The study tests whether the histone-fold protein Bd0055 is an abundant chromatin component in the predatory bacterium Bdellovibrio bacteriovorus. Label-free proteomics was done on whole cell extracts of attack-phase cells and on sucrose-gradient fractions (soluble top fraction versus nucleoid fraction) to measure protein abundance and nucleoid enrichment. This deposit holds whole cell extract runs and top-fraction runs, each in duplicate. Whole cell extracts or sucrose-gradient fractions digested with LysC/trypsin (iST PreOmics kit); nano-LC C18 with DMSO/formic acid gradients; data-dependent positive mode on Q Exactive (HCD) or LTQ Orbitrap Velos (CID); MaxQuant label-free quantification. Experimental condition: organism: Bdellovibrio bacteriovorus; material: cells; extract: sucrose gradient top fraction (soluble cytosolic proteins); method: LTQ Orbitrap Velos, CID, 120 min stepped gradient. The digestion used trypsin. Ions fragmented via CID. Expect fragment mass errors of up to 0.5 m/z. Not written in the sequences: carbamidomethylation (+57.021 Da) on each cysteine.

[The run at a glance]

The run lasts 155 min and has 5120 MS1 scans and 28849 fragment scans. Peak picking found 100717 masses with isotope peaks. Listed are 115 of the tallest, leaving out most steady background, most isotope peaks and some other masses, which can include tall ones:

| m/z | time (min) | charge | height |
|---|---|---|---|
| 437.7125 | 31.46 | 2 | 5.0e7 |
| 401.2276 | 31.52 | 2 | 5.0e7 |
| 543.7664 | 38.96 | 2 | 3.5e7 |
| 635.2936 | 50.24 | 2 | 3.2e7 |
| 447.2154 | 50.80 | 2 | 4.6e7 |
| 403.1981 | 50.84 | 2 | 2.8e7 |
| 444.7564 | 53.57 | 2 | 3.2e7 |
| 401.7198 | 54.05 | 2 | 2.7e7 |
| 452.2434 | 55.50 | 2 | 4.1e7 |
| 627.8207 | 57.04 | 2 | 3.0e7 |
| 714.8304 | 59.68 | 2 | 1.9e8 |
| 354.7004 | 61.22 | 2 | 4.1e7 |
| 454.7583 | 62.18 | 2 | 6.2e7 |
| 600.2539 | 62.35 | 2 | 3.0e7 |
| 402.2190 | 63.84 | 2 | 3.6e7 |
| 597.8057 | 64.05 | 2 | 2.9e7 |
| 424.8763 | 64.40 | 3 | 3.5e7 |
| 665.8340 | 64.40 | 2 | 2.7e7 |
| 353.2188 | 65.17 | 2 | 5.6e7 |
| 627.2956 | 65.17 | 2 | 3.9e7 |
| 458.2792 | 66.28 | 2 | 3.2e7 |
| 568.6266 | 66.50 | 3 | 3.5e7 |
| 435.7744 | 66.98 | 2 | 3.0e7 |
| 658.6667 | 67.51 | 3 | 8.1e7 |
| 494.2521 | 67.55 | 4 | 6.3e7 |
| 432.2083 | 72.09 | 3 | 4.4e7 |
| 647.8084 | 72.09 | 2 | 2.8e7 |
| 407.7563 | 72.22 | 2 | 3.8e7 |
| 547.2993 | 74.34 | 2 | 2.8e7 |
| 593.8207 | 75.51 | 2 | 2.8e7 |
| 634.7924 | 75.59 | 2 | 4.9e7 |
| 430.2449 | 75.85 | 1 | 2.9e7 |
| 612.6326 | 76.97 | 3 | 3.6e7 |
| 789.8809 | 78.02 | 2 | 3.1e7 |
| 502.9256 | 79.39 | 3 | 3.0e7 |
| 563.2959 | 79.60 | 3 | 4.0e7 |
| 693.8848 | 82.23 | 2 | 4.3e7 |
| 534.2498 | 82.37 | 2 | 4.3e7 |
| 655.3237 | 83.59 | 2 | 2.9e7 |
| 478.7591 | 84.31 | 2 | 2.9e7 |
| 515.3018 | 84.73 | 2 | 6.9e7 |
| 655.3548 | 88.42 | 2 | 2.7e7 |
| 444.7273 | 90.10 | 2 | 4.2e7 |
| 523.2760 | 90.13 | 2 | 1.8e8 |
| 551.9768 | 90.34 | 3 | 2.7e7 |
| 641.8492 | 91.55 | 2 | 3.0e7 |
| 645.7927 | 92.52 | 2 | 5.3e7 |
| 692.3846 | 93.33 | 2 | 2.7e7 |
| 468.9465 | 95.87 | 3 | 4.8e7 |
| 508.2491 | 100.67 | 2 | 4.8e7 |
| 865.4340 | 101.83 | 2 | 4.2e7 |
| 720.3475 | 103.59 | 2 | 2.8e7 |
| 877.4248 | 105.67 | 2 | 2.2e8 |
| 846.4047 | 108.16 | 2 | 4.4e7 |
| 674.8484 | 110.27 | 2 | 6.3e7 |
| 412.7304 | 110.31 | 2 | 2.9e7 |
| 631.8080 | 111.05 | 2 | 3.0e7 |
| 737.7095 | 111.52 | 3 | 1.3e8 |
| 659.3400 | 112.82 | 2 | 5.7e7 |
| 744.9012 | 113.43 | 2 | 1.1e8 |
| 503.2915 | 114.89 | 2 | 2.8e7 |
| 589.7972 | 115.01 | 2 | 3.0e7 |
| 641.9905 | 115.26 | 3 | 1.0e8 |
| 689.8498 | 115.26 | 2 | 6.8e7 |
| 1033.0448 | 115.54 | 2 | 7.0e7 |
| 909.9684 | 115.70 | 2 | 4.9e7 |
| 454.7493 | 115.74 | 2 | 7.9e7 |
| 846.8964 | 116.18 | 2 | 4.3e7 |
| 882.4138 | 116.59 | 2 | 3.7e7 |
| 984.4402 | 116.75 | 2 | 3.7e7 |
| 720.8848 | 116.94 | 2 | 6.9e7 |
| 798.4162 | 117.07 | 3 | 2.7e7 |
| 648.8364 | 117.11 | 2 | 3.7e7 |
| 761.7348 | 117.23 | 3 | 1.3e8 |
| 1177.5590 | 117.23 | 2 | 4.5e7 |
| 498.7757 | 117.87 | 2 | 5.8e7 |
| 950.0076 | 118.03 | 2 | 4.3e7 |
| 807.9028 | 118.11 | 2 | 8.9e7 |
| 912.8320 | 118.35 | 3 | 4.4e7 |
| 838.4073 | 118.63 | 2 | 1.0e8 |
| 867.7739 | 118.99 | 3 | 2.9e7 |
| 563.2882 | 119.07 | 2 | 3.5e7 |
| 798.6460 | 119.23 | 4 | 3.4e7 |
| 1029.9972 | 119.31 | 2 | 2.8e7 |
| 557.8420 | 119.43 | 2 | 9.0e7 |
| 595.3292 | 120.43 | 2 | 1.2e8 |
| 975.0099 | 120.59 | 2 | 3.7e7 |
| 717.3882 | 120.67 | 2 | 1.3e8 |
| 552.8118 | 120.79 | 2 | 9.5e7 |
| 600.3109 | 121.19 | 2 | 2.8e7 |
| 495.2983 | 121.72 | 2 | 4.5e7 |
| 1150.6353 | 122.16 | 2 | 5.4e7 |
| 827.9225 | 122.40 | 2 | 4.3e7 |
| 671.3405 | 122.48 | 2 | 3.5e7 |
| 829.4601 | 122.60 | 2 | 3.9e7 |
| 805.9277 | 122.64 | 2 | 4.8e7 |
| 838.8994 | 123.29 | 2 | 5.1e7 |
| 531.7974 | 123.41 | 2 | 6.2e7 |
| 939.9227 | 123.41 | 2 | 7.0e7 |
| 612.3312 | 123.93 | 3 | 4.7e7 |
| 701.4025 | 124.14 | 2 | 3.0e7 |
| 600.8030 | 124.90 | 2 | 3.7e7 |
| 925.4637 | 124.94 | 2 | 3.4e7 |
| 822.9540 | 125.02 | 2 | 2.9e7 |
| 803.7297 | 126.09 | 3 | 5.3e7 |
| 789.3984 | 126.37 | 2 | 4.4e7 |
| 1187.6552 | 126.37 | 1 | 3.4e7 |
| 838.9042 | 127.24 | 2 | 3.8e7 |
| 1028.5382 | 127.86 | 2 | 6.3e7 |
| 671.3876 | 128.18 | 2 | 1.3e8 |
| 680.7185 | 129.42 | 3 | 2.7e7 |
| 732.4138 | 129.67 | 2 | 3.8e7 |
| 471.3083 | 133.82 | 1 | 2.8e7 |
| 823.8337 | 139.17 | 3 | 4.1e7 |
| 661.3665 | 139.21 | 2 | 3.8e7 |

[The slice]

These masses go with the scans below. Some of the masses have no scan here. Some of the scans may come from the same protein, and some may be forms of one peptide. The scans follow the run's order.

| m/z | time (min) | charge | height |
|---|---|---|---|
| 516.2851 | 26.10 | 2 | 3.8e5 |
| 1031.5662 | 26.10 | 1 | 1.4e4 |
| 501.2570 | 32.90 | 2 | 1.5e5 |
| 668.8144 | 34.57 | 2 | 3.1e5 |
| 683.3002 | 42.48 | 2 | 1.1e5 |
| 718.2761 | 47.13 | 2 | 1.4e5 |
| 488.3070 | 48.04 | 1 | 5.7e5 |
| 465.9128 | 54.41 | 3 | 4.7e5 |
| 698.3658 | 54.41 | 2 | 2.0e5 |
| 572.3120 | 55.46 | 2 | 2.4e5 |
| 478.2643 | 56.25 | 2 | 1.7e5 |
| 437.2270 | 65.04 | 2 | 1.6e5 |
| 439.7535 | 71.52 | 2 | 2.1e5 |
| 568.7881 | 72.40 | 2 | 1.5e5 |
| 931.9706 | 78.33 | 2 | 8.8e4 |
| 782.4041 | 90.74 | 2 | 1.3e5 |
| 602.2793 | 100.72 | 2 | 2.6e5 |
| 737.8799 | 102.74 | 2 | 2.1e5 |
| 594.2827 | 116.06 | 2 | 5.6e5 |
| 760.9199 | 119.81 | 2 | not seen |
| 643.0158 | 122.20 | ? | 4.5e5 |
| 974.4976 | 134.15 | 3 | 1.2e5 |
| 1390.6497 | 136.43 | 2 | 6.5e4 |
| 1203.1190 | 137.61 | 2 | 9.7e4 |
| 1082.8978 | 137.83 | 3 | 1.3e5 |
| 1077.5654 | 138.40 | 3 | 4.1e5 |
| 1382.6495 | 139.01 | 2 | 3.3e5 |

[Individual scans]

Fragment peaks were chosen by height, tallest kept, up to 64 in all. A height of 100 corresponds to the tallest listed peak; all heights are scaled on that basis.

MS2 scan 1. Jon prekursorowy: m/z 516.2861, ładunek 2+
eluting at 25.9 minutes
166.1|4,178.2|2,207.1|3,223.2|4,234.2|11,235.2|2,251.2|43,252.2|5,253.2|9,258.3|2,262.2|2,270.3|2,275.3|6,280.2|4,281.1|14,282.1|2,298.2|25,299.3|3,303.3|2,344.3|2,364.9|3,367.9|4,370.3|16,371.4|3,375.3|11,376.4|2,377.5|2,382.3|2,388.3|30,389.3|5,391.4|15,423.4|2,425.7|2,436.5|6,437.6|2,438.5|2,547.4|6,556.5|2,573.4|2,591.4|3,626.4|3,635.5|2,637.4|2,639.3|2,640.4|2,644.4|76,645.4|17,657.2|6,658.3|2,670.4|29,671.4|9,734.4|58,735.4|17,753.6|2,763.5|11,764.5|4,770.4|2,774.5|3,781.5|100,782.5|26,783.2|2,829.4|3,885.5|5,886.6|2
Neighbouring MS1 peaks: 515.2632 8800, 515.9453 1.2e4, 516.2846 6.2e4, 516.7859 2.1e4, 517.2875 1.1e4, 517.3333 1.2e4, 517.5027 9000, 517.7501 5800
Best candidate: IHHPATLDK
Conf.: confident, 99%
Next best: none
Interpreted peaks: y7 = 781.5, y6 = 644.4, b2 = 251.2, b3 = 388.3, y7 isotope = 782.5, y6 isotope = 645.4, b3-H2O = 370.3, y7(2+) = 391.4, y7-H2O = 763.5, y3 = 375.3, b2-NH3 or b4-H2O(2+) = 234.2, y5 = 547.4, b8 = 885.5, b3 isotope = 389.3, a2 = 223.2, y6-H2O = 626.4, b3-H2O isotope = 371.4, b7 = 770.4, b8 isotope = 886.6, y2 = 262.2, b6-H2O = 639.3, y3 isotope = 376.4

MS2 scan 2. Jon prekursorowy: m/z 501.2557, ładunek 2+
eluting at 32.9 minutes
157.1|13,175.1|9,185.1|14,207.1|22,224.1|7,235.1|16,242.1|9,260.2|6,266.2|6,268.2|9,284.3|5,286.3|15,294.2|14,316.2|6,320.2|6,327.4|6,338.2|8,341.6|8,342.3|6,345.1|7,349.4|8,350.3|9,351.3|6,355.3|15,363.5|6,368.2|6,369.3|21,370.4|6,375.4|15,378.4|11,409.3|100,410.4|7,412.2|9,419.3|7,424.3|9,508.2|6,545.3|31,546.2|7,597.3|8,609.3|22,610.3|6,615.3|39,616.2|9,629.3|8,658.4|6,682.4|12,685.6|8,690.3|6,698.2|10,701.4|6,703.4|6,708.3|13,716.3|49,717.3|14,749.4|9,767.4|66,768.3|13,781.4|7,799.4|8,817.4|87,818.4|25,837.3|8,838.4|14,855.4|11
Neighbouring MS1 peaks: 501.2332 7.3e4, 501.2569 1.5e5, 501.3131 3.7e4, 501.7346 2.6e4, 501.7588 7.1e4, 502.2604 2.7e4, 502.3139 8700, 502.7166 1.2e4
Best candidate: ALTTMEAHK
Conf.: confident, 99%
Next best: none
Interpreted peaks: y7(2+) = 409.3, y7 = 817.4, y6 = 716.3, y5 = 615.3, y7 isotope = 818.4, b3 = 286.3, y3 = 355.3, b2 = 185.1, y6 isotope = 717.3, a2 = 157.1, b8 = 855.4, b3-H2O = 268.2, y5 isotope = 616.2, b6-H2O = 629.3, y7-H2O = 799.4, b8-H2O = 837.3, y5-H2O = 597.3, y3-NH3 = 338.2, y2-H2O = 266.2, a7 = 690.3, y2 = 284.3

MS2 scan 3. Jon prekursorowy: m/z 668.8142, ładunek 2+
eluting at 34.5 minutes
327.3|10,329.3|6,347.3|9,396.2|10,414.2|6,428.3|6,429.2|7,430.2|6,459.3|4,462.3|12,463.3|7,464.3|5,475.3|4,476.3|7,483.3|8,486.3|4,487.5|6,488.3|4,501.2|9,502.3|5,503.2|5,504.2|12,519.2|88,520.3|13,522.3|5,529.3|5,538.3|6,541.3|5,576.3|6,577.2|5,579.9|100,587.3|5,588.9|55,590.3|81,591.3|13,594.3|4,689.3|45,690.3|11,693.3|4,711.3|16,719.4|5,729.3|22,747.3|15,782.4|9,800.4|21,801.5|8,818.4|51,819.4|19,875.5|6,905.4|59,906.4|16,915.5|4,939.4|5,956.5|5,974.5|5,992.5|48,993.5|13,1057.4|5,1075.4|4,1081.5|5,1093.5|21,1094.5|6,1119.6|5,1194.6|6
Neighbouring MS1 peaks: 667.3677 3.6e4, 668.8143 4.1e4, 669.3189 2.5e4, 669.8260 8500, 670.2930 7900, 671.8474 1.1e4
Best candidate: AATTSSEVAGDEAK
Conf.: confident, 99%
Next best: none
Interpreted peaks: y5 or b6 = 519.2, y6 = 590.3, y9 = 905.4, y12-H2O(2+) = 588.9, y8 = 818.4, y10 = 992.5, y7 = 689.3, b8-H2O = 729.3, b9-H2O or y8-H2O = 800.4, y11 = 1093.5, y8 isotope = 819.4, y9 isotope = 906.4, b8 = 747.3, y6 isotope = 591.3, y10 isotope = 993.5, y4 = 462.3, y7 isotope = 690.3, b4-H2O = 327.3, b6-H2O or y5-H2O = 501.2, y3 = 347.3, y3-H2O = 329.3, b5-H2O = 414.2, b10 = 875.5, y11 isotope = 1094.5, y12 = 1194.6, b12 = 1119.6, y10-H2O = 974.5, a8 = 719.4, y11-H2O = 1075.4

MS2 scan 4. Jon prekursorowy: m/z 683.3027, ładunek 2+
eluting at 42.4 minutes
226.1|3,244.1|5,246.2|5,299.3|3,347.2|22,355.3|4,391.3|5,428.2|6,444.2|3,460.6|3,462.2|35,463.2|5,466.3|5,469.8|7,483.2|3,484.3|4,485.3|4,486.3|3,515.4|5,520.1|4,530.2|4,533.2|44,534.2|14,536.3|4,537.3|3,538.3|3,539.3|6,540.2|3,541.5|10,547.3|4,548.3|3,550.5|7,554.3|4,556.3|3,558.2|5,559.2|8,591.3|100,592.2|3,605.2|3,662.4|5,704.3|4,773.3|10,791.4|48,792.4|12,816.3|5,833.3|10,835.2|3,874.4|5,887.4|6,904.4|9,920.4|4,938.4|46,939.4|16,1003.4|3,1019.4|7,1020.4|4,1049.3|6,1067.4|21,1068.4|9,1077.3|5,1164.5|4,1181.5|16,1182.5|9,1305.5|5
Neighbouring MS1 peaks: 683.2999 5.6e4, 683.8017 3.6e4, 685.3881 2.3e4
Best candidate: ALNEM[Oxidation]EEADTAR
Conf.: confident, 99%
Next best: none
Interpreted peaks: y10(2+) = 591.3, y7 = 791.4, y8 = 938.4, y5 = 533.2, y4 = 462.2, y3 = 347.2, y9 = 1067.4, y8 isotope = 939.4, y10 = 1181.5, y7 isotope = 792.4, y7-H2O = 773.3, b7 = 833.3, b8 = 904.4, y9 isotope = 1068.4, y10 isotope = 1182.5, y8(2+) = 469.8, b9 = 1019.4, b4 = 428.2, b8-NH3 = 887.4, y9-H2O = 1049.3, b7-NH3 = 816.3, b5-NH3 = 558.2, y6 = 662.4, y2 = 246.2, y4 isotope = 463.2, y5-H2O = 515.4, y8-H2O = 920.4, y10-NH3 = 1164.5, a5 = 547.3, b6 = 704.3, b9 isotope = 1020.4, b3 = 299.3, y4-H2O = 444.2

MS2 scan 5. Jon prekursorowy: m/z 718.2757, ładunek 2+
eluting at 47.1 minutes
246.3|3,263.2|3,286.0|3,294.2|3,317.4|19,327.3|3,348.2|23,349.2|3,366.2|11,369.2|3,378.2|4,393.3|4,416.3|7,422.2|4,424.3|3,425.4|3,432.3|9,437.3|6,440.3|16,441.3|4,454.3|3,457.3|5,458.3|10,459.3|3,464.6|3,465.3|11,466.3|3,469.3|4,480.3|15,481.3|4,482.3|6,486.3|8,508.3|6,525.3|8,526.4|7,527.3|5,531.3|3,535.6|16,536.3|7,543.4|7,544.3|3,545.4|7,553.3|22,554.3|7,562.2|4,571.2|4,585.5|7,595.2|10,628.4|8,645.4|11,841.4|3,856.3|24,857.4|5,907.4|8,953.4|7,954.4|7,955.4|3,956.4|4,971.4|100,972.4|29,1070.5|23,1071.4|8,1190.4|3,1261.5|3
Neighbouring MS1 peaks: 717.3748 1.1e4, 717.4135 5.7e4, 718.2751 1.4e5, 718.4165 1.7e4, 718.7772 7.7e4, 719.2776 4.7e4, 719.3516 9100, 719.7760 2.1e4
Best candidate: DSYVDM[Oxidation]NDSM[Oxidation]AR
Conf.: confident, 99%
Next best: none
Interpreted peaks: y8 = 971.4, y8 isotope = 972.4, y7 = 856.3, y9 = 1070.5, b3-H2O = 348.2, y9(2+) = 535.6, y4 = 480.3, b4 = 465.3, b3 = 366.2, y5 = 595.2, y8(2+) = 486.3, y9 isotope = 1071.4, y8-NH3 = 954.4, y8-H2O = 953.4, a4 = 437.3, y7 isotope = 857.4, b8 = 956.4, y3 = 393.3, b5-H2O = 562.2, y4 isotope = 481.3, b11 = 1261.5, y2 = 246.3, b7 = 841.4, b10 = 1190.4, b4 isotope = 466.3, y8-NH3 isotope = 955.4

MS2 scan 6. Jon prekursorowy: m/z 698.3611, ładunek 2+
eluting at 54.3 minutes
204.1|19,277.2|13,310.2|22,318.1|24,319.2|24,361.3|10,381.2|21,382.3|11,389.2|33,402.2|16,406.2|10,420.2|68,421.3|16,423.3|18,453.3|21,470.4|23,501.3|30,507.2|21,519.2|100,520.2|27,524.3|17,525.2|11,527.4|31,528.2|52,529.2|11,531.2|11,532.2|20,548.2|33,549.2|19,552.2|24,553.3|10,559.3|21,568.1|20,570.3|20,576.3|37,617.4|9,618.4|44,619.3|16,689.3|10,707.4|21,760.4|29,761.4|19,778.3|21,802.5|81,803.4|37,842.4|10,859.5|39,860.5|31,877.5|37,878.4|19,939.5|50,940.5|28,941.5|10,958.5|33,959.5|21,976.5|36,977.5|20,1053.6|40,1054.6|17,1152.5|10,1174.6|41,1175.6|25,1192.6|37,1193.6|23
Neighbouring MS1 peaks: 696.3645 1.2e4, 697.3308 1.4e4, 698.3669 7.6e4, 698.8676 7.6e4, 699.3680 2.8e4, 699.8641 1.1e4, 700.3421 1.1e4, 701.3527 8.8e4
Best candidate: ENVNHLAVVTDGK
Conf.: probable, 90%
Next best: none
Interpreted peaks: y5 = 519.2, y8 = 802.5, y4 = 420.2, y9 = 939.5, y6 = 618.4, b11-H2O = 1174.6, y10 = 1053.6, b8-H2O = 859.5, b8 = 877.5, y8 isotope = 803.4, b11 = 1192.6, b5-H2O = 576.3, b9 = 976.5, b9-H2O = 958.5, y10(2+) = 527.4, b7-H2O = 760.4, y9 isotope = 940.5, y5 isotope = 520.2, y9(2+) = 470.4, b11 isotope = 1193.6, b7 = 778.3, b6 = 707.4, b9 isotope = 977.5, y2 = 204.1, b8 isotope = 878.4, y10 isotope = 1054.6, y4 isotope = 421.3, y6 isotope = 619.3, y11 = 1152.5

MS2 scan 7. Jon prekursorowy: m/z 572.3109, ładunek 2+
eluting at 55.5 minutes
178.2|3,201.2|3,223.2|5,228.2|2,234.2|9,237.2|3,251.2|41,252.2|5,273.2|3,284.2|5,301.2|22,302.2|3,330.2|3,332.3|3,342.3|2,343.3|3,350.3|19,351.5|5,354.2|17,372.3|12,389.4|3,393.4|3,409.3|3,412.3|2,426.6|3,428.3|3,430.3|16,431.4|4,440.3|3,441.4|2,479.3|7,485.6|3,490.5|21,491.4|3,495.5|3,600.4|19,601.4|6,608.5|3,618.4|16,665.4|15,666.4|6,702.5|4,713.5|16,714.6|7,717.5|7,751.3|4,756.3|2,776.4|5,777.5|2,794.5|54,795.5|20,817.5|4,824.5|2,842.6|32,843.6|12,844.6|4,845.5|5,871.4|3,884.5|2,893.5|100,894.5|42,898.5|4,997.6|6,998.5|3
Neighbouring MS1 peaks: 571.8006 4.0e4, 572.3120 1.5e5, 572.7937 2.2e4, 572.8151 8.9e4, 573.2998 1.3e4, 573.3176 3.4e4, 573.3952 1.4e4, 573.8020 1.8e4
Best candidate: LHVEGNTFVK
Conf.: confident, 99%
Next best: none
Interpreted peaks: y8 = 893.5, y7 = 794.5, y8 isotope = 894.5, b2 = 251.2, b9-H2O(2+) = 490.5, y7 isotope = 795.5, b3 = 350.3, y6 = 665.4, b2-NH3 = 234.2, b4 = 479.3, y6 isotope = 666.4, b9 = 997.6, b3 isotope = 351.5, a2 = 223.2, y7-H2O = 776.4, b8 = 898.5, b9 isotope = 998.5, y5 = 608.5, b3-H2O = 332.3, y3 = 393.4, y2-H2O = 228.2

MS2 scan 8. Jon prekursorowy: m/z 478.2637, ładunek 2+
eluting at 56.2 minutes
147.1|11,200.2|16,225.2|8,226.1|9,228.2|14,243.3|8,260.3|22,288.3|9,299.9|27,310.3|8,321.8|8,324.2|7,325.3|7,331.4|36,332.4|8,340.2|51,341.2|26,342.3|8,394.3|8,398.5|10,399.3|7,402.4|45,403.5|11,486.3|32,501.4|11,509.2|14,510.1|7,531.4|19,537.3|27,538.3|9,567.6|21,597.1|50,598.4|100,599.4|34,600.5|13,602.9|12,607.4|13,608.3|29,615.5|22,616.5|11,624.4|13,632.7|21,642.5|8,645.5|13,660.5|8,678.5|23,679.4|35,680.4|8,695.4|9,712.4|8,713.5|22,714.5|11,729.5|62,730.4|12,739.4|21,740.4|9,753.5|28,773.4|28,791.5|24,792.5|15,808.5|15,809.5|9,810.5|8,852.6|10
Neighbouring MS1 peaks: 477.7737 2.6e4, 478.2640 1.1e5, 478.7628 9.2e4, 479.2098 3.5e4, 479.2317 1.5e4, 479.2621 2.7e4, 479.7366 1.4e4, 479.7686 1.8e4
Best candidate: QNDPVAALK
Conf.: confident, 99%
Next best: none
Interpreted peaks: y6 = 598.4, b3-H2O = 340.2, y4 = 402.4, y3 = 331.4, b7-NH3 = 679.4, y6 isotope = 599.4, b6-NH3 = 608.3, y6(2+) = 299.9, b5-NH3 = 537.3, b8-H2O = 791.5, b7-H2O = 678.5, y2 = 260.3, y7 = 713.5, b6-H2O = 607.4, y4 isotope = 403.5, y7 isotope = 714.5, y5 = 501.4, y1 = 147.1, b2-NH3 = 226.1, b5-NH3 isotope = 538.3, b2-H2O = 225.2, b7-NH3 isotope = 680.4

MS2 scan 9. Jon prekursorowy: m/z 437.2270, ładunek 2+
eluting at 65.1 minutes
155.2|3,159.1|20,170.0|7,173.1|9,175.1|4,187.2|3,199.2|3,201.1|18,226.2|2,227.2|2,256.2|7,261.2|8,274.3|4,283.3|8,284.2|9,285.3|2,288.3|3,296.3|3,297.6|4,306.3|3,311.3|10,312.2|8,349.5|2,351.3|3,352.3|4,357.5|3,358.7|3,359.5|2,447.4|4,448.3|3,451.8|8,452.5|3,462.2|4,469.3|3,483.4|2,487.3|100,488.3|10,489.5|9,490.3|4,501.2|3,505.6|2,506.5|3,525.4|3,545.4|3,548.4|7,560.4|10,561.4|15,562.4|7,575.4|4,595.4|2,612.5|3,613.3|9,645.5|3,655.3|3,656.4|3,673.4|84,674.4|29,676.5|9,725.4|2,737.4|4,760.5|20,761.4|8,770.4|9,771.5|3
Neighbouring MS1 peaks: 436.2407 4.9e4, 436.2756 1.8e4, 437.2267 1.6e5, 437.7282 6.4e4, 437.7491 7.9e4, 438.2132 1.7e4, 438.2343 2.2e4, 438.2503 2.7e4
Best candidate: LSWPENK
Conf.: probable, 90%
Next best: none
Interpreted peaks: y4 = 487.3, y5 = 673.4, y5 isotope = 674.4, y6 = 760.5, immonium W = 159.1, b2 = 201.1, y4 isotope = 488.3, b5 = 613.3, a2 = 173.1, y6 isotope = 761.4, y2 = 261.2, y4-H2O = 469.3, y5-H2O = 655.3, b5-H2O = 595.4

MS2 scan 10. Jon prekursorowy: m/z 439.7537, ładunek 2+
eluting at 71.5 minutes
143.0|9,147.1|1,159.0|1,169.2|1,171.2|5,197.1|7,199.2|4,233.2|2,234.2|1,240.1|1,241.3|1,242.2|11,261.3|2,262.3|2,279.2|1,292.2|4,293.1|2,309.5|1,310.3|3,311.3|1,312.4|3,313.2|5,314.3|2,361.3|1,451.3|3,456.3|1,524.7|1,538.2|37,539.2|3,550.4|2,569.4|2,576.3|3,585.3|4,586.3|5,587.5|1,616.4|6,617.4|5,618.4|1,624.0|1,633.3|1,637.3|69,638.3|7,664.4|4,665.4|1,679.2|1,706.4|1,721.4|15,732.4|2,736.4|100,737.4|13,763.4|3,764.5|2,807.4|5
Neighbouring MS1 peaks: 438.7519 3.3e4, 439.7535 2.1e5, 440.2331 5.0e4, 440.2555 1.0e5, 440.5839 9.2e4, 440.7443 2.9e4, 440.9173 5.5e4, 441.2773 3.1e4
Best candidate: AAVVDLYK
Conf.: confident, 99%
Next best: none
Interpreted peaks: y6 = 736.4, y5 = 637.3, y4 = 538.2, y6 isotope = 737.4, b3 = 242.2, b2 = 143.0, y5 isotope = 638.3, y7 = 807.4, a4 = 313.2, y2-H2O = 292.2, y4 isotope = 539.2, y2 = 310.3, b6 = 569.4, b7 = 732.4

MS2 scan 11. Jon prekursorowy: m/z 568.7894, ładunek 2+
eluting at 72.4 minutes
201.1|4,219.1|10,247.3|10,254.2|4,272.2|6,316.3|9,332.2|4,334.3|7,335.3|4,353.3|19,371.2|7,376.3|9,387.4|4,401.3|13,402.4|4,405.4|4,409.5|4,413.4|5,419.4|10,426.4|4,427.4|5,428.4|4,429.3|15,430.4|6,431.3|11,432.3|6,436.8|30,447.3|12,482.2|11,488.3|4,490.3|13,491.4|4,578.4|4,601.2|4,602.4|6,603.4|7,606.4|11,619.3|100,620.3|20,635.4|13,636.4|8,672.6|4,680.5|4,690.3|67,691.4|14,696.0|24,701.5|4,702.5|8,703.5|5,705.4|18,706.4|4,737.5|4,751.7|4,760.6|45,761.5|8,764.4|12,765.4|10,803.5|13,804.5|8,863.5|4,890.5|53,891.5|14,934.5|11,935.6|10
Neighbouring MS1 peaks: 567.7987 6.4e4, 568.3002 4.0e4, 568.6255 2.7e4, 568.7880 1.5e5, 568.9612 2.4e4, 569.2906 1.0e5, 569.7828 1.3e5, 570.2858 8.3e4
Best candidate: VFSLAGDASNR
Conf.: confident, 99%
Next best: none
Interpreted peaks: y6 = 619.3, y7 = 690.3, y9 = 890.5, y6 isotope = 620.3, b4-H2O or y4-H2O = 429.3, y9 isotope = 891.5, y7 isotope = 691.4, y8 = 803.5, y4 or b4 = 447.3, a10 = 934.5, a2 = 219.1, b2 = 247.3, a4 = 419.4, b3-H2O = 316.3, y3 = 376.3, y8 isotope = 804.5, b8 = 761.5, b3 = 334.3, y2-NH3 = 272.2, y6-NH3 = 602.4

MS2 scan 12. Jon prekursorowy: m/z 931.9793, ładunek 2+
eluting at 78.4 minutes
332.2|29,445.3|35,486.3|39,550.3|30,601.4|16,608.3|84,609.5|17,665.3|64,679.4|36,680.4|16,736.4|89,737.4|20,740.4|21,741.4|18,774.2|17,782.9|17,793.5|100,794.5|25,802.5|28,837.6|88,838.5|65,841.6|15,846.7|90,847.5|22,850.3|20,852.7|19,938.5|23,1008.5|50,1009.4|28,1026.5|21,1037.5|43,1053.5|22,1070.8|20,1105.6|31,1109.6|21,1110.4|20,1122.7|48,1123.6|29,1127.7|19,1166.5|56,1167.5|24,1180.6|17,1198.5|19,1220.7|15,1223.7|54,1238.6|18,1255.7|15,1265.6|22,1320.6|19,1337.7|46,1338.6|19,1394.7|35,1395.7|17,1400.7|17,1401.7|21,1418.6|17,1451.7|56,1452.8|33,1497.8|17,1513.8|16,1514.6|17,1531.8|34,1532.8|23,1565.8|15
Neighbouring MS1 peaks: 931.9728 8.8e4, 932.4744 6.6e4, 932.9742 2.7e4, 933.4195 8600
Best candidate: GIQINNTNNTGGAYINAK
Conf.: probable, 90%
Next best: none
Interpreted peaks: y8 = 793.5, y7 = 736.4, y5 = 608.3, y14 = 1451.7, y12 = 1223.7, y10 = 1008.5, y11 = 1122.7, y13 = 1337.7, y6 = 679.4, y4 = 445.3, b15 = 1531.8, y14 isotope = 1452.8, y11 isotope = 1123.6, y3 = 332.2, y10 isotope = 1009.4, y8 isotope = 794.5, b15 isotope = 1532.8, b10-NH3 = 1053.5, b11-H2O = 1109.6, b14-NH3 = 1401.7, y7 isotope = 737.4, b11 = 1127.7, y13-NH3 = 1320.6, y13 isotope = 1338.6, b13-NH3 = 1238.6, b7 = 741.4, b14 = 1418.6, y15(2+) = 782.9, y5 isotope = 609.5, b14-H2O = 1400.7, y6 isotope = 680.4, b15-H2O = 1513.8, b13 = 1255.7

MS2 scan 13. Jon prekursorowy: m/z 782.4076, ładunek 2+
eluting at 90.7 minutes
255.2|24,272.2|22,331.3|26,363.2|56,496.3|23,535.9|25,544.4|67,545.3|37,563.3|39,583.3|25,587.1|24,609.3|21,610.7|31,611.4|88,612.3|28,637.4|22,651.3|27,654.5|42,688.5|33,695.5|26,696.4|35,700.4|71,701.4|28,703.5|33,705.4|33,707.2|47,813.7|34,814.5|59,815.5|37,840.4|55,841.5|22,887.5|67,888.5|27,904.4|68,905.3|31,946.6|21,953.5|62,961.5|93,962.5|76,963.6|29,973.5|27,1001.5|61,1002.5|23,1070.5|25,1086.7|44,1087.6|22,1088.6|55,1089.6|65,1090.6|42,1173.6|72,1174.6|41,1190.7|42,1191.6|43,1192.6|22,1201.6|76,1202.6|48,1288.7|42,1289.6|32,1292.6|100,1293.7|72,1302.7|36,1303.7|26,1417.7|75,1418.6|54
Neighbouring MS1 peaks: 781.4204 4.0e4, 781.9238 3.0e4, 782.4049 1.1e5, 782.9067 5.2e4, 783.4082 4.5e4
Best candidate: DRPLEIYNSLSEK
Conf.: confident, 99%
Next best: none
Interpreted peaks: y11 = 1292.6, b5 = 611.4, b10 = 1201.6, b12 = 1417.7, y11 isotope = 1293.7, b7 = 887.5, y8 = 953.5, b8 = 1001.5, y3 = 363.2, b9 = 1088.6, y7 = 840.4, b12 isotope = 1418.6, b10 isotope = 1202.6, b11 = 1288.7, y5 = 563.3, b11 isotope = 1289.6, b5 isotope = 612.3, b7 isotope = 888.5, a8 = 973.5, b9-H2O = 1070.5, a5 = 583.3, b9-H2O(2+) = 535.9, b2-NH3 = 255.2, b8 isotope = 1002.5, b2 = 272.2, y7 isotope = 841.5

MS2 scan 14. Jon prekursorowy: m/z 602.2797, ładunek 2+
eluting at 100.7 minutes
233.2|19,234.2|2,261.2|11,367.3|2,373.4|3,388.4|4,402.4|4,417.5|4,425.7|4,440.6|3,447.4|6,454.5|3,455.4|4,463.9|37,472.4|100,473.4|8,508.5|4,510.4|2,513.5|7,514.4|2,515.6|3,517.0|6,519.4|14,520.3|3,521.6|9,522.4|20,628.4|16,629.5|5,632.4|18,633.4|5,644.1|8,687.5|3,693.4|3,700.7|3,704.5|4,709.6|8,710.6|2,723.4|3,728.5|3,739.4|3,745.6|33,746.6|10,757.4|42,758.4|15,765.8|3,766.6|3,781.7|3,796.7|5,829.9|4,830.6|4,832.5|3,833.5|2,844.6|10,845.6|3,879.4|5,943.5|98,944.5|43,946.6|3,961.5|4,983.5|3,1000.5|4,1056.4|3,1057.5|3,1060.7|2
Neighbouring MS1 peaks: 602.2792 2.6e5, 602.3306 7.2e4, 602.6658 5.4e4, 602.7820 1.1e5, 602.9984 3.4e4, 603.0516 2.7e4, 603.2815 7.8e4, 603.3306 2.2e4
Best candidate: FLWEM[Oxidation]NYGK
Conf.: confident, 99%
Next best: none
Interpreted peaks: y7(2+) = 472.4, y7 = 943.5, y7 isotope = 944.5, y6 = 757.4, a2 = 233.2, y5 = 628.4, y6 isotope = 758.4, b2 = 261.2, b3 = 447.4, y5 isotope = 629.5, b7 = 1000.5, b8 = 1057.5, b5 = 723.4, b7-NH3 = 983.5, y6-H2O = 739.4, y3 = 367.3

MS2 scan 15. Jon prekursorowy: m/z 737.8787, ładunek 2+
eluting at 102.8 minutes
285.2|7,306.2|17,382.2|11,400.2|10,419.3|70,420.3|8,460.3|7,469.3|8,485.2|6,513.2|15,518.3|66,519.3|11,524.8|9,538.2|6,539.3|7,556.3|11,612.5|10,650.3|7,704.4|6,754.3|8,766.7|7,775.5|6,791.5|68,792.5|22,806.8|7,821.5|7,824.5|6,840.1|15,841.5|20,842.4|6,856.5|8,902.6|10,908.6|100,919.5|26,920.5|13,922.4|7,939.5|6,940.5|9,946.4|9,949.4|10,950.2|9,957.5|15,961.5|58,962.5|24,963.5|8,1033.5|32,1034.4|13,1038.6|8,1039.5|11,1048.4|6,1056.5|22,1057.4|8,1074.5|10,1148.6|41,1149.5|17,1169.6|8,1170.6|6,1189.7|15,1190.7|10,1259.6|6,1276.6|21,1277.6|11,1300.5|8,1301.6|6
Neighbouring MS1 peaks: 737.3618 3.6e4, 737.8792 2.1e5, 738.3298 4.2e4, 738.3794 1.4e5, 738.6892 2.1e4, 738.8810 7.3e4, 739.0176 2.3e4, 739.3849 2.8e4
Best candidate: VVQDNQSWVLMR
Conf.: confident, 99%
Next best: none
Interpreted peaks: y3 = 419.3, y6 = 791.5, y4 = 518.3, y9 = 1148.6, y8 = 1033.5, y7 = 919.5, b9 = 1056.5, y6 isotope = 792.5, y10 = 1276.6, y2 = 306.2, y9 isotope = 1149.5, b8 = 957.5, y7 isotope = 920.5, y8 isotope = 1034.4, y10 isotope = 1277.6, b5 = 556.3, b9-NH3 = 1039.5, y4 isotope = 519.3, b8-NH3 = 940.5, b9 isotope = 1057.4, y3 isotope = 420.3, b10 = 1169.6, b9-H2O = 1038.6, b7-NH3 = 754.3, y7(2+) = 460.3, b5-NH3 = 539.3, b5-H2O = 538.2, y10-NH3 = 1259.6, b8-H2O = 939.5, b10 isotope = 1170.6, y5 = 704.4

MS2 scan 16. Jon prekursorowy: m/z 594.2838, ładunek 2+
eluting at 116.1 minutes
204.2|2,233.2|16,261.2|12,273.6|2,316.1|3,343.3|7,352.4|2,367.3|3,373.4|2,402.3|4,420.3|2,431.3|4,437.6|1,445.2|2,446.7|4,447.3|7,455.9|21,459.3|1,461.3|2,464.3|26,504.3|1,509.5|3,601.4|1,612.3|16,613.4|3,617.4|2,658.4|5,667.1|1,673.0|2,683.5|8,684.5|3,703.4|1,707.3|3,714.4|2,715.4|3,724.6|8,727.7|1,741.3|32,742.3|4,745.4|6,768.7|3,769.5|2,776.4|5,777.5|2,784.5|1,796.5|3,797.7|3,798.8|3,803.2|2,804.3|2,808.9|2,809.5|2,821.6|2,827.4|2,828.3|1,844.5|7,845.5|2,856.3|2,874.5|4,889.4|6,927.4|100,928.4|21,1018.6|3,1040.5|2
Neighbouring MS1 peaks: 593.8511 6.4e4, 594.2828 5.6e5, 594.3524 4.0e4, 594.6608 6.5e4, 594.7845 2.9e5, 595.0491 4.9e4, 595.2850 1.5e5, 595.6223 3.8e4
Relative to scan 14, this peptide measures about 15.99 Da lighter. The peaks in common include that scan's b2, b3 and y3. Moved by the same mass, divided by the ion's charge: scan 14's b5 to 707.3, y5 to 612.3, y6 to 741.3, y7 to 927.4, y7(2+) to 464.3.
Best candidate: FLWEMNYGK
Conf.: confident, 99%
Next best: none
Interpreted peaks: y7 = 927.4, y6 = 741.3, y7(2+) = 464.3, y7 isotope = 928.4, y5 = 612.3, a2 = 233.2, b2 = 261.2, b3 = 447.3, y6 isotope = 742.3, y5 isotope = 613.4, b5 = 707.3, y3 = 367.3, y8 = 1040.5

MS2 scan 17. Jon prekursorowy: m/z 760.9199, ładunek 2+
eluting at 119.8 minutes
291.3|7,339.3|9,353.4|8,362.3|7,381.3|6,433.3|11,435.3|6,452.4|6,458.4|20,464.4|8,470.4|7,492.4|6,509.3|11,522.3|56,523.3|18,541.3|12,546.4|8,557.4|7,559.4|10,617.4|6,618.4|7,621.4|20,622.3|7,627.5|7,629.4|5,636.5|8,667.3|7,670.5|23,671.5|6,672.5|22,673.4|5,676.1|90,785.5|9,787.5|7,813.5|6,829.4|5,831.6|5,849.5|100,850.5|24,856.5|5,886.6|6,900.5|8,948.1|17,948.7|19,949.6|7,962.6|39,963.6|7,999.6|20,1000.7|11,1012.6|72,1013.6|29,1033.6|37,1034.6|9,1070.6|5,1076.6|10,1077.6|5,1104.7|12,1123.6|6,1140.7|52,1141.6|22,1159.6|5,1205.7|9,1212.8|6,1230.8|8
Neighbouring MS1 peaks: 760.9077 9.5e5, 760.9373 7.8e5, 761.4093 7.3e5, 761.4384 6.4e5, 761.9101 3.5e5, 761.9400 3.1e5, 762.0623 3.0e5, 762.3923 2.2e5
Best candidate: LGPIQYDLVSLM[Oxidation]R
Conf.: probable, 90%
Next best: none
Interpreted peaks: y7 = 849.5, y11(2+) = 676.1, y8 = 1012.6, y4 = 522.3, y9 = 1140.7, y8 isotope = 1013.6, y7 isotope = 850.5, b6 = 672.5, y9 isotope = 1141.6, y5 = 621.4, b9 = 999.6, y4 isotope = 523.3, b9 isotope = 1000.7, b5 = 509.3, a4 = 353.4, b8 = 900.5, b7 = 787.5, y10(2+) = 627.5, y5 isotope = 622.3, y9-NH3 = 1123.6, b4 = 381.3, y3 = 435.3, b5-NH3 = 492.4, b6 isotope = 673.4, y7-H2O = 831.6

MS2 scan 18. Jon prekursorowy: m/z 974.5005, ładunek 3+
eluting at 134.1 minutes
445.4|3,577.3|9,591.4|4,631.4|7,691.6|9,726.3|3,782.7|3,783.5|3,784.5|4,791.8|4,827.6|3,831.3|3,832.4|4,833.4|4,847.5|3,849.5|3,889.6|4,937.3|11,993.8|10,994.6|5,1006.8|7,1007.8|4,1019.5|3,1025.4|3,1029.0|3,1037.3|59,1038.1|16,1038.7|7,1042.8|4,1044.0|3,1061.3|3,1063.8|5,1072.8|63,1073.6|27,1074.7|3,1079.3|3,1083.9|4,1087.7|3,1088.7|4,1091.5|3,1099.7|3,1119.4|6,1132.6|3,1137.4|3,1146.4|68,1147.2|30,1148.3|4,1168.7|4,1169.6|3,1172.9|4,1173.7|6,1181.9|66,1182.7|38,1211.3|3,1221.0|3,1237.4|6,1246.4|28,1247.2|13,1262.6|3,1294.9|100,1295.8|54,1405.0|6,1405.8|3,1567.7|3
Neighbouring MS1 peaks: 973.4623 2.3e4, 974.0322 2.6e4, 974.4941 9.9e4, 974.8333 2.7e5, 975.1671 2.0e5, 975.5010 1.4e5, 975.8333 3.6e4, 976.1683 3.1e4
Best candidate: IGYPEAFASLYQAEAERYGIDAVLFK
Conf.: confident, 98%
Next best: none
Interpreted peaks: y23(2+) = 1294.9, y20(2+) = 1146.4, y10 or y21(2+) = 1181.9, y19(2+) = 1072.8, y18(2+) = 1037.3, y22(2+) = 1246.4, y16(2+) = 937.3, y17(2+) = 993.8, y12(2+) = 691.6, y5 = 577.3, b6 = 631.4, y25(2+) = 1405.0, y10(2+) = 591.4, b8 = 849.5

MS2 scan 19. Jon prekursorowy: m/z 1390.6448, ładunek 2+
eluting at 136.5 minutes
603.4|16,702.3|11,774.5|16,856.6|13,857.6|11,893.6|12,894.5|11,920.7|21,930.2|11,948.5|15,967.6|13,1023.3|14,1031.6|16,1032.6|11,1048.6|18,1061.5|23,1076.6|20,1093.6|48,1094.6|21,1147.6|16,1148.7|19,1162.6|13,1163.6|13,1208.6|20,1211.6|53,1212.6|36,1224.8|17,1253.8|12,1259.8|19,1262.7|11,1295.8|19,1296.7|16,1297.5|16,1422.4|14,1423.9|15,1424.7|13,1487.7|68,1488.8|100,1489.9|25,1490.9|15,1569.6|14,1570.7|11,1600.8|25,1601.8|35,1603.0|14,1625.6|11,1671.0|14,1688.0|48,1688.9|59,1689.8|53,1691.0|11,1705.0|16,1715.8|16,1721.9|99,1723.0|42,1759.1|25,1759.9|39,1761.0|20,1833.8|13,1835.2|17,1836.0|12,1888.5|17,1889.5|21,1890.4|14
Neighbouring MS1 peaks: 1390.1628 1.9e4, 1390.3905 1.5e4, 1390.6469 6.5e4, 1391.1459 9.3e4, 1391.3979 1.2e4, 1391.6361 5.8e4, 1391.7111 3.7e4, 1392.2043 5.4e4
Best candidate: FWESQSQEASLEFYQM[Oxidation]AVDEIVK
Conf.: confident, 99%
Next best: none
Interpreted peaks: y12 = 1487.7, y14 isotope = 1688.9, y10 = 1211.6, b9 = 1093.6, y14 = 1688.0, y10 isotope = 1212.6, y13 = 1600.8, y15 = 1759.1, y8 = 920.7, b9 isotope = 1094.6, b9-NH3 = 1076.6, y9 = 1048.6, y5 = 603.4, b14-NH3 = 1715.8, y9-NH3 = 1031.6, b13 = 1569.6, b10-NH3 = 1163.6, b10-H2O = 1162.6, b7 = 893.6, y6 = 702.3, y9-NH3 isotope = 1032.6, b13 isotope = 1570.7

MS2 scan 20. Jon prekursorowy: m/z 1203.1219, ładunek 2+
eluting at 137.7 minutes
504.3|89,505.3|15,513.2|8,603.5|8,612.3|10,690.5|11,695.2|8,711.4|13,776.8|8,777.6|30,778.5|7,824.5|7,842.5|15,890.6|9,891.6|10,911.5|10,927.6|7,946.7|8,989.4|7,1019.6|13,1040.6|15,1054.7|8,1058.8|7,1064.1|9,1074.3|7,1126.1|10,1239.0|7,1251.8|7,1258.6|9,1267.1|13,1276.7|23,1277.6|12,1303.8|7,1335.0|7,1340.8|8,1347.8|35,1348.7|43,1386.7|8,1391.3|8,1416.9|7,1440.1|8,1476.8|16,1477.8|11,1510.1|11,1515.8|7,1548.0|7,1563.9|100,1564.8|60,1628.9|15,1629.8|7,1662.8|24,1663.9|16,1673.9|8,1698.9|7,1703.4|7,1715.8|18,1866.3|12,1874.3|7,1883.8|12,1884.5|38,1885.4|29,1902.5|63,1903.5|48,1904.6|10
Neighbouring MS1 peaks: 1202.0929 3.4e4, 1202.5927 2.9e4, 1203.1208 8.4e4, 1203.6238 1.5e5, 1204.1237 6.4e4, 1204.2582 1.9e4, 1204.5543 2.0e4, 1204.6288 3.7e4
Best candidate: VLSEAGWVSEAQEELSSVPFLK
Conf.: confident, 99%
Next best: none
Interpreted peaks: y14 = 1563.9, y4 = 504.3, y14 isotope = 1564.8, y12 = 1347.8, y7 = 777.6, y15 = 1662.8, y11 = 1276.7, b16 = 1715.8, y13 = 1476.8, y15 isotope = 1663.9, b10-H2O = 1040.6, b8 = 842.5, y4 isotope = 505.3, b15 = 1628.9, y9 = 1019.6, y11 isotope = 1277.6, y13 isotope = 1477.8, y6 = 690.5, b9-H2O = 911.5, y8 = 890.6, y5 = 603.5, b13 = 1386.7, b15 isotope = 1629.8, b16-NH3 = 1698.9, b8-H2O = 824.5, b14 = 1515.8, y7 isotope = 778.5

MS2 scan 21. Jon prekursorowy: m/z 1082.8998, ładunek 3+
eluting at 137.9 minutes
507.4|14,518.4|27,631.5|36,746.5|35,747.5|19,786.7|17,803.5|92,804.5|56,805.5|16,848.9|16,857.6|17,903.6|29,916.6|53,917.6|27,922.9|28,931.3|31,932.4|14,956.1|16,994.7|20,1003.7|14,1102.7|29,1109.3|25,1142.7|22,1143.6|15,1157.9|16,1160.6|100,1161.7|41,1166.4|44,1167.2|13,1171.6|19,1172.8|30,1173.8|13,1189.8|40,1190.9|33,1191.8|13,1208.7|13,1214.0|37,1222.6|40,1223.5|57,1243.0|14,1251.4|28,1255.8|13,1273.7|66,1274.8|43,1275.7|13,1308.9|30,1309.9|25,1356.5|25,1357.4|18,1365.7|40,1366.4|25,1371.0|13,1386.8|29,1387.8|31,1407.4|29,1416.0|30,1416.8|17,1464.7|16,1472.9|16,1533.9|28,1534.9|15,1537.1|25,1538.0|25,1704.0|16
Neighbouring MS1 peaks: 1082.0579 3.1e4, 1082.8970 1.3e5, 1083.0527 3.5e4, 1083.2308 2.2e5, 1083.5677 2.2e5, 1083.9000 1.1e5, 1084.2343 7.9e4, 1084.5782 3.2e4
Best candidate: NGVHVPTVVAQSPQEGLM[Oxidation]LLEDLGDLTLER
Conf.: confident, 99%
Next best: none
Interpreted peaks: y10 = 1160.6, y7 = 803.5, y11 = 1273.7, y8 = 916.6, b22(2+) = 1166.4, y11 isotope = 1274.8, y10 isotope = 1161.7, b23(2+) or y22(2+) = 1222.6, b26(2+) = 1365.7, b12 = 1189.8, y5 = 631.5, y6 = 746.5, b12 isotope = 1190.9, b18(2+) = 931.3, y12 isotope = 1387.8, y21(2+) = 1172.8, b25(2+) = 1308.9, b27(2+) = 1416.0, b9 = 903.6, y12 = 1386.8, b11 = 1102.7, y13 = 1533.9, b24(2+) = 1251.4, y8 isotope = 917.6, y4 = 518.4, b29(2+) = 1537.1, b26-H2O(2+) = 1356.5, y10-H2O = 1142.7, b12-H2O = 1171.6, y6 isotope = 747.5, b17(2+) = 857.6, y15 = 1704.0, y13 isotope = 1534.9, b5 = 507.4, y11-H2O = 1255.8, y25(2+) = 1371.0

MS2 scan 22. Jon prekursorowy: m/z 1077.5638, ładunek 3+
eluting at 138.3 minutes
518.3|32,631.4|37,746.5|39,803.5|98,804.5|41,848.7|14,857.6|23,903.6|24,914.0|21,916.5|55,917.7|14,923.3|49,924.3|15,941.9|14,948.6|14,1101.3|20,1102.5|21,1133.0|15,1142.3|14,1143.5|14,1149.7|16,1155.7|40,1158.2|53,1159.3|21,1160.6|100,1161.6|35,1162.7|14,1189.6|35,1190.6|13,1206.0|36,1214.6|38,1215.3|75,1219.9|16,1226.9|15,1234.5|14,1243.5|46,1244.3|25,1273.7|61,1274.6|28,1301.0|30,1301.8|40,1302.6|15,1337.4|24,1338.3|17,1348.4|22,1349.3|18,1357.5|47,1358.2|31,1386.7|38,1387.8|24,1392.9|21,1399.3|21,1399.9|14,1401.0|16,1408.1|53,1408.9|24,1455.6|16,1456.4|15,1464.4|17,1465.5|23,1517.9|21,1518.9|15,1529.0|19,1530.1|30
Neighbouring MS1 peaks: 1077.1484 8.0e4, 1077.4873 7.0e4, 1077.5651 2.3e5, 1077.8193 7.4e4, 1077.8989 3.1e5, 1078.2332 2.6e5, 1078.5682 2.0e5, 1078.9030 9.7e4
Compared with scan 21, this peptide measures about 16.01 Da lighter. The peaks in common include that scan's y4, y5, y6, y7, y8, y10, y11 and y12. Shifted by that mass, divided by the ion's charge: that scan's b18(2+) to 923.3, b22(2+) to 1158.2, b24(2+) to 1243.5, b25(2+) to 1301.0, b26(2+) to 1357.5.
Best candidate: NGVHVPTVVAQSPQEGLMLLEDLGDLTLER
Conf.: confident, 99%
Next best: none
Interpreted peaks: y10 = 1160.6, y7 = 803.5, y11 = 1273.7, y8 = 916.5, b22(2+) = 1158.2, b27(2+) = 1408.1, b18(2+) = 923.3, b26(2+) = 1357.5, b24(2+) = 1243.5, y6 = 746.5, y12 = 1386.7, b23(2+) or y22(2+) = 1214.6, y5 = 631.4, y10 isotope = 1161.6, b12 = 1189.6, y4 = 518.3, b25(2+) = 1301.0, y11 isotope = 1274.6, b9 = 903.6, y12 isotope = 1387.8, b17(2+) = 857.6, b26-H2O(2+) = 1348.4, y13 = 1517.9, b18-H2O(2+) = 914.0, b11 = 1102.5, b29(2+) = 1529.0, b28(2+) = 1464.4, y13 isotope = 1518.9, b17-H2O(2+) = 848.7, y10-NH3 = 1143.5, y8 isotope = 917.7, b12 isotope = 1190.6

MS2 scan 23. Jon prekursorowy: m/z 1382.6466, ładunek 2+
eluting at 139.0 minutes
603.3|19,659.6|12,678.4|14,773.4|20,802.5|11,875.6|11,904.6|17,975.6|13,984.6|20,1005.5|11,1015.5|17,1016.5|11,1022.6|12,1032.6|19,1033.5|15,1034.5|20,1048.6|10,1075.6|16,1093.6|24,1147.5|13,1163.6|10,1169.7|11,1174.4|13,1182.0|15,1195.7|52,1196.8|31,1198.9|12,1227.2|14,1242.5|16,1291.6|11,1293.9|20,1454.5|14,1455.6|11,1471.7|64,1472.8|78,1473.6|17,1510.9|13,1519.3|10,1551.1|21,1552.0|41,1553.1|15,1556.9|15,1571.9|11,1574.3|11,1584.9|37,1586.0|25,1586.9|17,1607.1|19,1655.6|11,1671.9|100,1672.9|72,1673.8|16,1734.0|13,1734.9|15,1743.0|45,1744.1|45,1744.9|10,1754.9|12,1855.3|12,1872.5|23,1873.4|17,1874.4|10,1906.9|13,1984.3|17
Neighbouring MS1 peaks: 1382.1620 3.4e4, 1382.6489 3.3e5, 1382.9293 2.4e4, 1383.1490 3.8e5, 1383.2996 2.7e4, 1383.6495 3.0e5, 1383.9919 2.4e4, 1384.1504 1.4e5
Relative to scan 19, the neutral mass is about 16.00 Da lighter. Recurring here: that scan's b9. Moved by the same mass: that scan's y8 to 904.6, y9 to 1032.6, y10 to 1195.7, y12 to 1471.7, y13 to 1584.9.
Best candidate: FWESQSQEASLEFYQMAVDEIVK
Conf.: probable, 90%
Next best: none
Interpreted peaks: y14 = 1671.9, y14 isotope = 1672.9, y12 = 1471.7, y10 = 1195.7, y15 isotope = 1744.1, y15 = 1743.0, y13 = 1584.9, y10 isotope = 1196.8, y13 isotope = 1586.0, b9 = 1093.6, y7 = 773.4, y9 = 1032.6, y8 = 904.6, b9-H2O = 1075.6, y9 isotope = 1033.5, b5 = 678.4, b8 = 1022.6, b8-NH3 = 1005.5, b7-H2O = 875.6, b10-NH3 = 1163.6

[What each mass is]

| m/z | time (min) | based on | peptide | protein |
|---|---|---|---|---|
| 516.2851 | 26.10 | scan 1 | IHHPATLDK | Aminoglycoside phosphotransferase domain-containing protein (Q6MRD4) |
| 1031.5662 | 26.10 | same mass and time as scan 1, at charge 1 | IHHPATLDK | Aminoglycoside phosphotransferase domain-containing protein (Q6MRD4) |
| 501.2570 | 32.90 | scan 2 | ALTTMEAHK | mltE |
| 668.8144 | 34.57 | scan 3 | AATTSSEVAGDEAK | mltE |
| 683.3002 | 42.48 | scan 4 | ALNEM[Oxidation]EEADTAR | mltE |
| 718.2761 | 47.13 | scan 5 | DSYVDM[Oxidation]NDSM[Oxidation]AR | Aminoglycoside phosphotransferase domain-containing protein (Q6MRD4) |
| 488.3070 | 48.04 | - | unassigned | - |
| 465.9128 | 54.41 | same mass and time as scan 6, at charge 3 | ENVNHLAVVTDGK | neuA |
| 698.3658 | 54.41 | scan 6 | ENVNHLAVVTDGK | neuA |
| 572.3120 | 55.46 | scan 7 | LHVEGNTFVK | Cell wall surface anchor family protein (Q6MMC4) |
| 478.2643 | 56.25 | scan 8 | QNDPVAALK | mltE |
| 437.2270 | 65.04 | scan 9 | LSWPENK | mltE |
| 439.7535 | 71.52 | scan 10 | AAVVDLYK | mltE |
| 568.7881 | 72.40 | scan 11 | VFSLAGDASNR | Aminoglycoside phosphotransferase domain-containing protein (Q6MRD4) |
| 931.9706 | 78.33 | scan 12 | GIQINNTNNTGGAYINAK | Cell wall surface anchor family protein (Q6MMC4) |
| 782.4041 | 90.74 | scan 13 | DRPLEIYNSLSEK | mltE |
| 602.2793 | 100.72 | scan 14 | FLWEM[Oxidation]NYGK | Aminoglycoside phosphotransferase domain-containing protein (Q6MRD4) |
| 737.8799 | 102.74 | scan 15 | VVQDNQSWVLMR | Aminoglycoside phosphotransferase domain-containing protein (Q6MRD4) |
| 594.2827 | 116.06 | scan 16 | FLWEMNYGK | Aminoglycoside phosphotransferase domain-containing protein (Q6MRD4) |
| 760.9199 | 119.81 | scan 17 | LGPIQYDLVSLM[Oxidation]R | Aminoglycoside phosphotransferase domain-containing protein (Q6MRD4) |
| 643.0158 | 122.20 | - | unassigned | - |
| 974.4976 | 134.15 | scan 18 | IGYPEAFASLYQAEAERYGIDAVLFK | mltE |
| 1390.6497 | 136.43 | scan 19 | FWESQSQEASLEFYQM[Oxidation]AVDEIVK | Aminoglycoside phosphotransferase domain-containing protein (Q6MRD4) |
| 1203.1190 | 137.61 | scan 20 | VLSEAGWVSEAQEELSSVPFLK | mltE |
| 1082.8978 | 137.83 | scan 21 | NGVHVPTVVAQSPQEGLM[Oxidation]LLEDLGDLTLER | Aminoglycoside phosphotransferase domain-containing protein (Q6MRD4) |
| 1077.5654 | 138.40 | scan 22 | NGVHVPTVVAQSPQEGLMLLEDLGDLTLER | Aminoglycoside phosphotransferase domain-containing protein (Q6MRD4) |
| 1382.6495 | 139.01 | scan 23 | FWESQSQEASLEFYQMAVDEIVK | Aminoglycoside phosphotransferase domain-containing protein (Q6MRD4) |

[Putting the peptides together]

- Scans 1, 5, 11, 14, 15, 16, 17, 19, 21, 22 and 23: 8 peptides of Aminoglycoside phosphotransferase domain-containing protein (Bd0154, Q6MRD4). These scans cover residues 30-40, 45-56, 77-106, 108-139, 154-162 and 227-251 of its 346 residues.
- Scans 2, 3, 4, 8, 9, 10, 13, 18 and 20: 9 peptides of Putative soluble lytic transglycosylase (mltE, Q6MNV6). These scans cover residues 32-39, 109-117, 227-240, 251-259, 279-291, 297-308, 463-469, 494-515 and 558-583 of its 742 residues.
- Scans 7 and 12: 2 peptides of Cell wall surface anchor family protein (Bd1712, Q6MMC4). These scans cover residues 888-905 and 1143-1152 of its 1365 residues.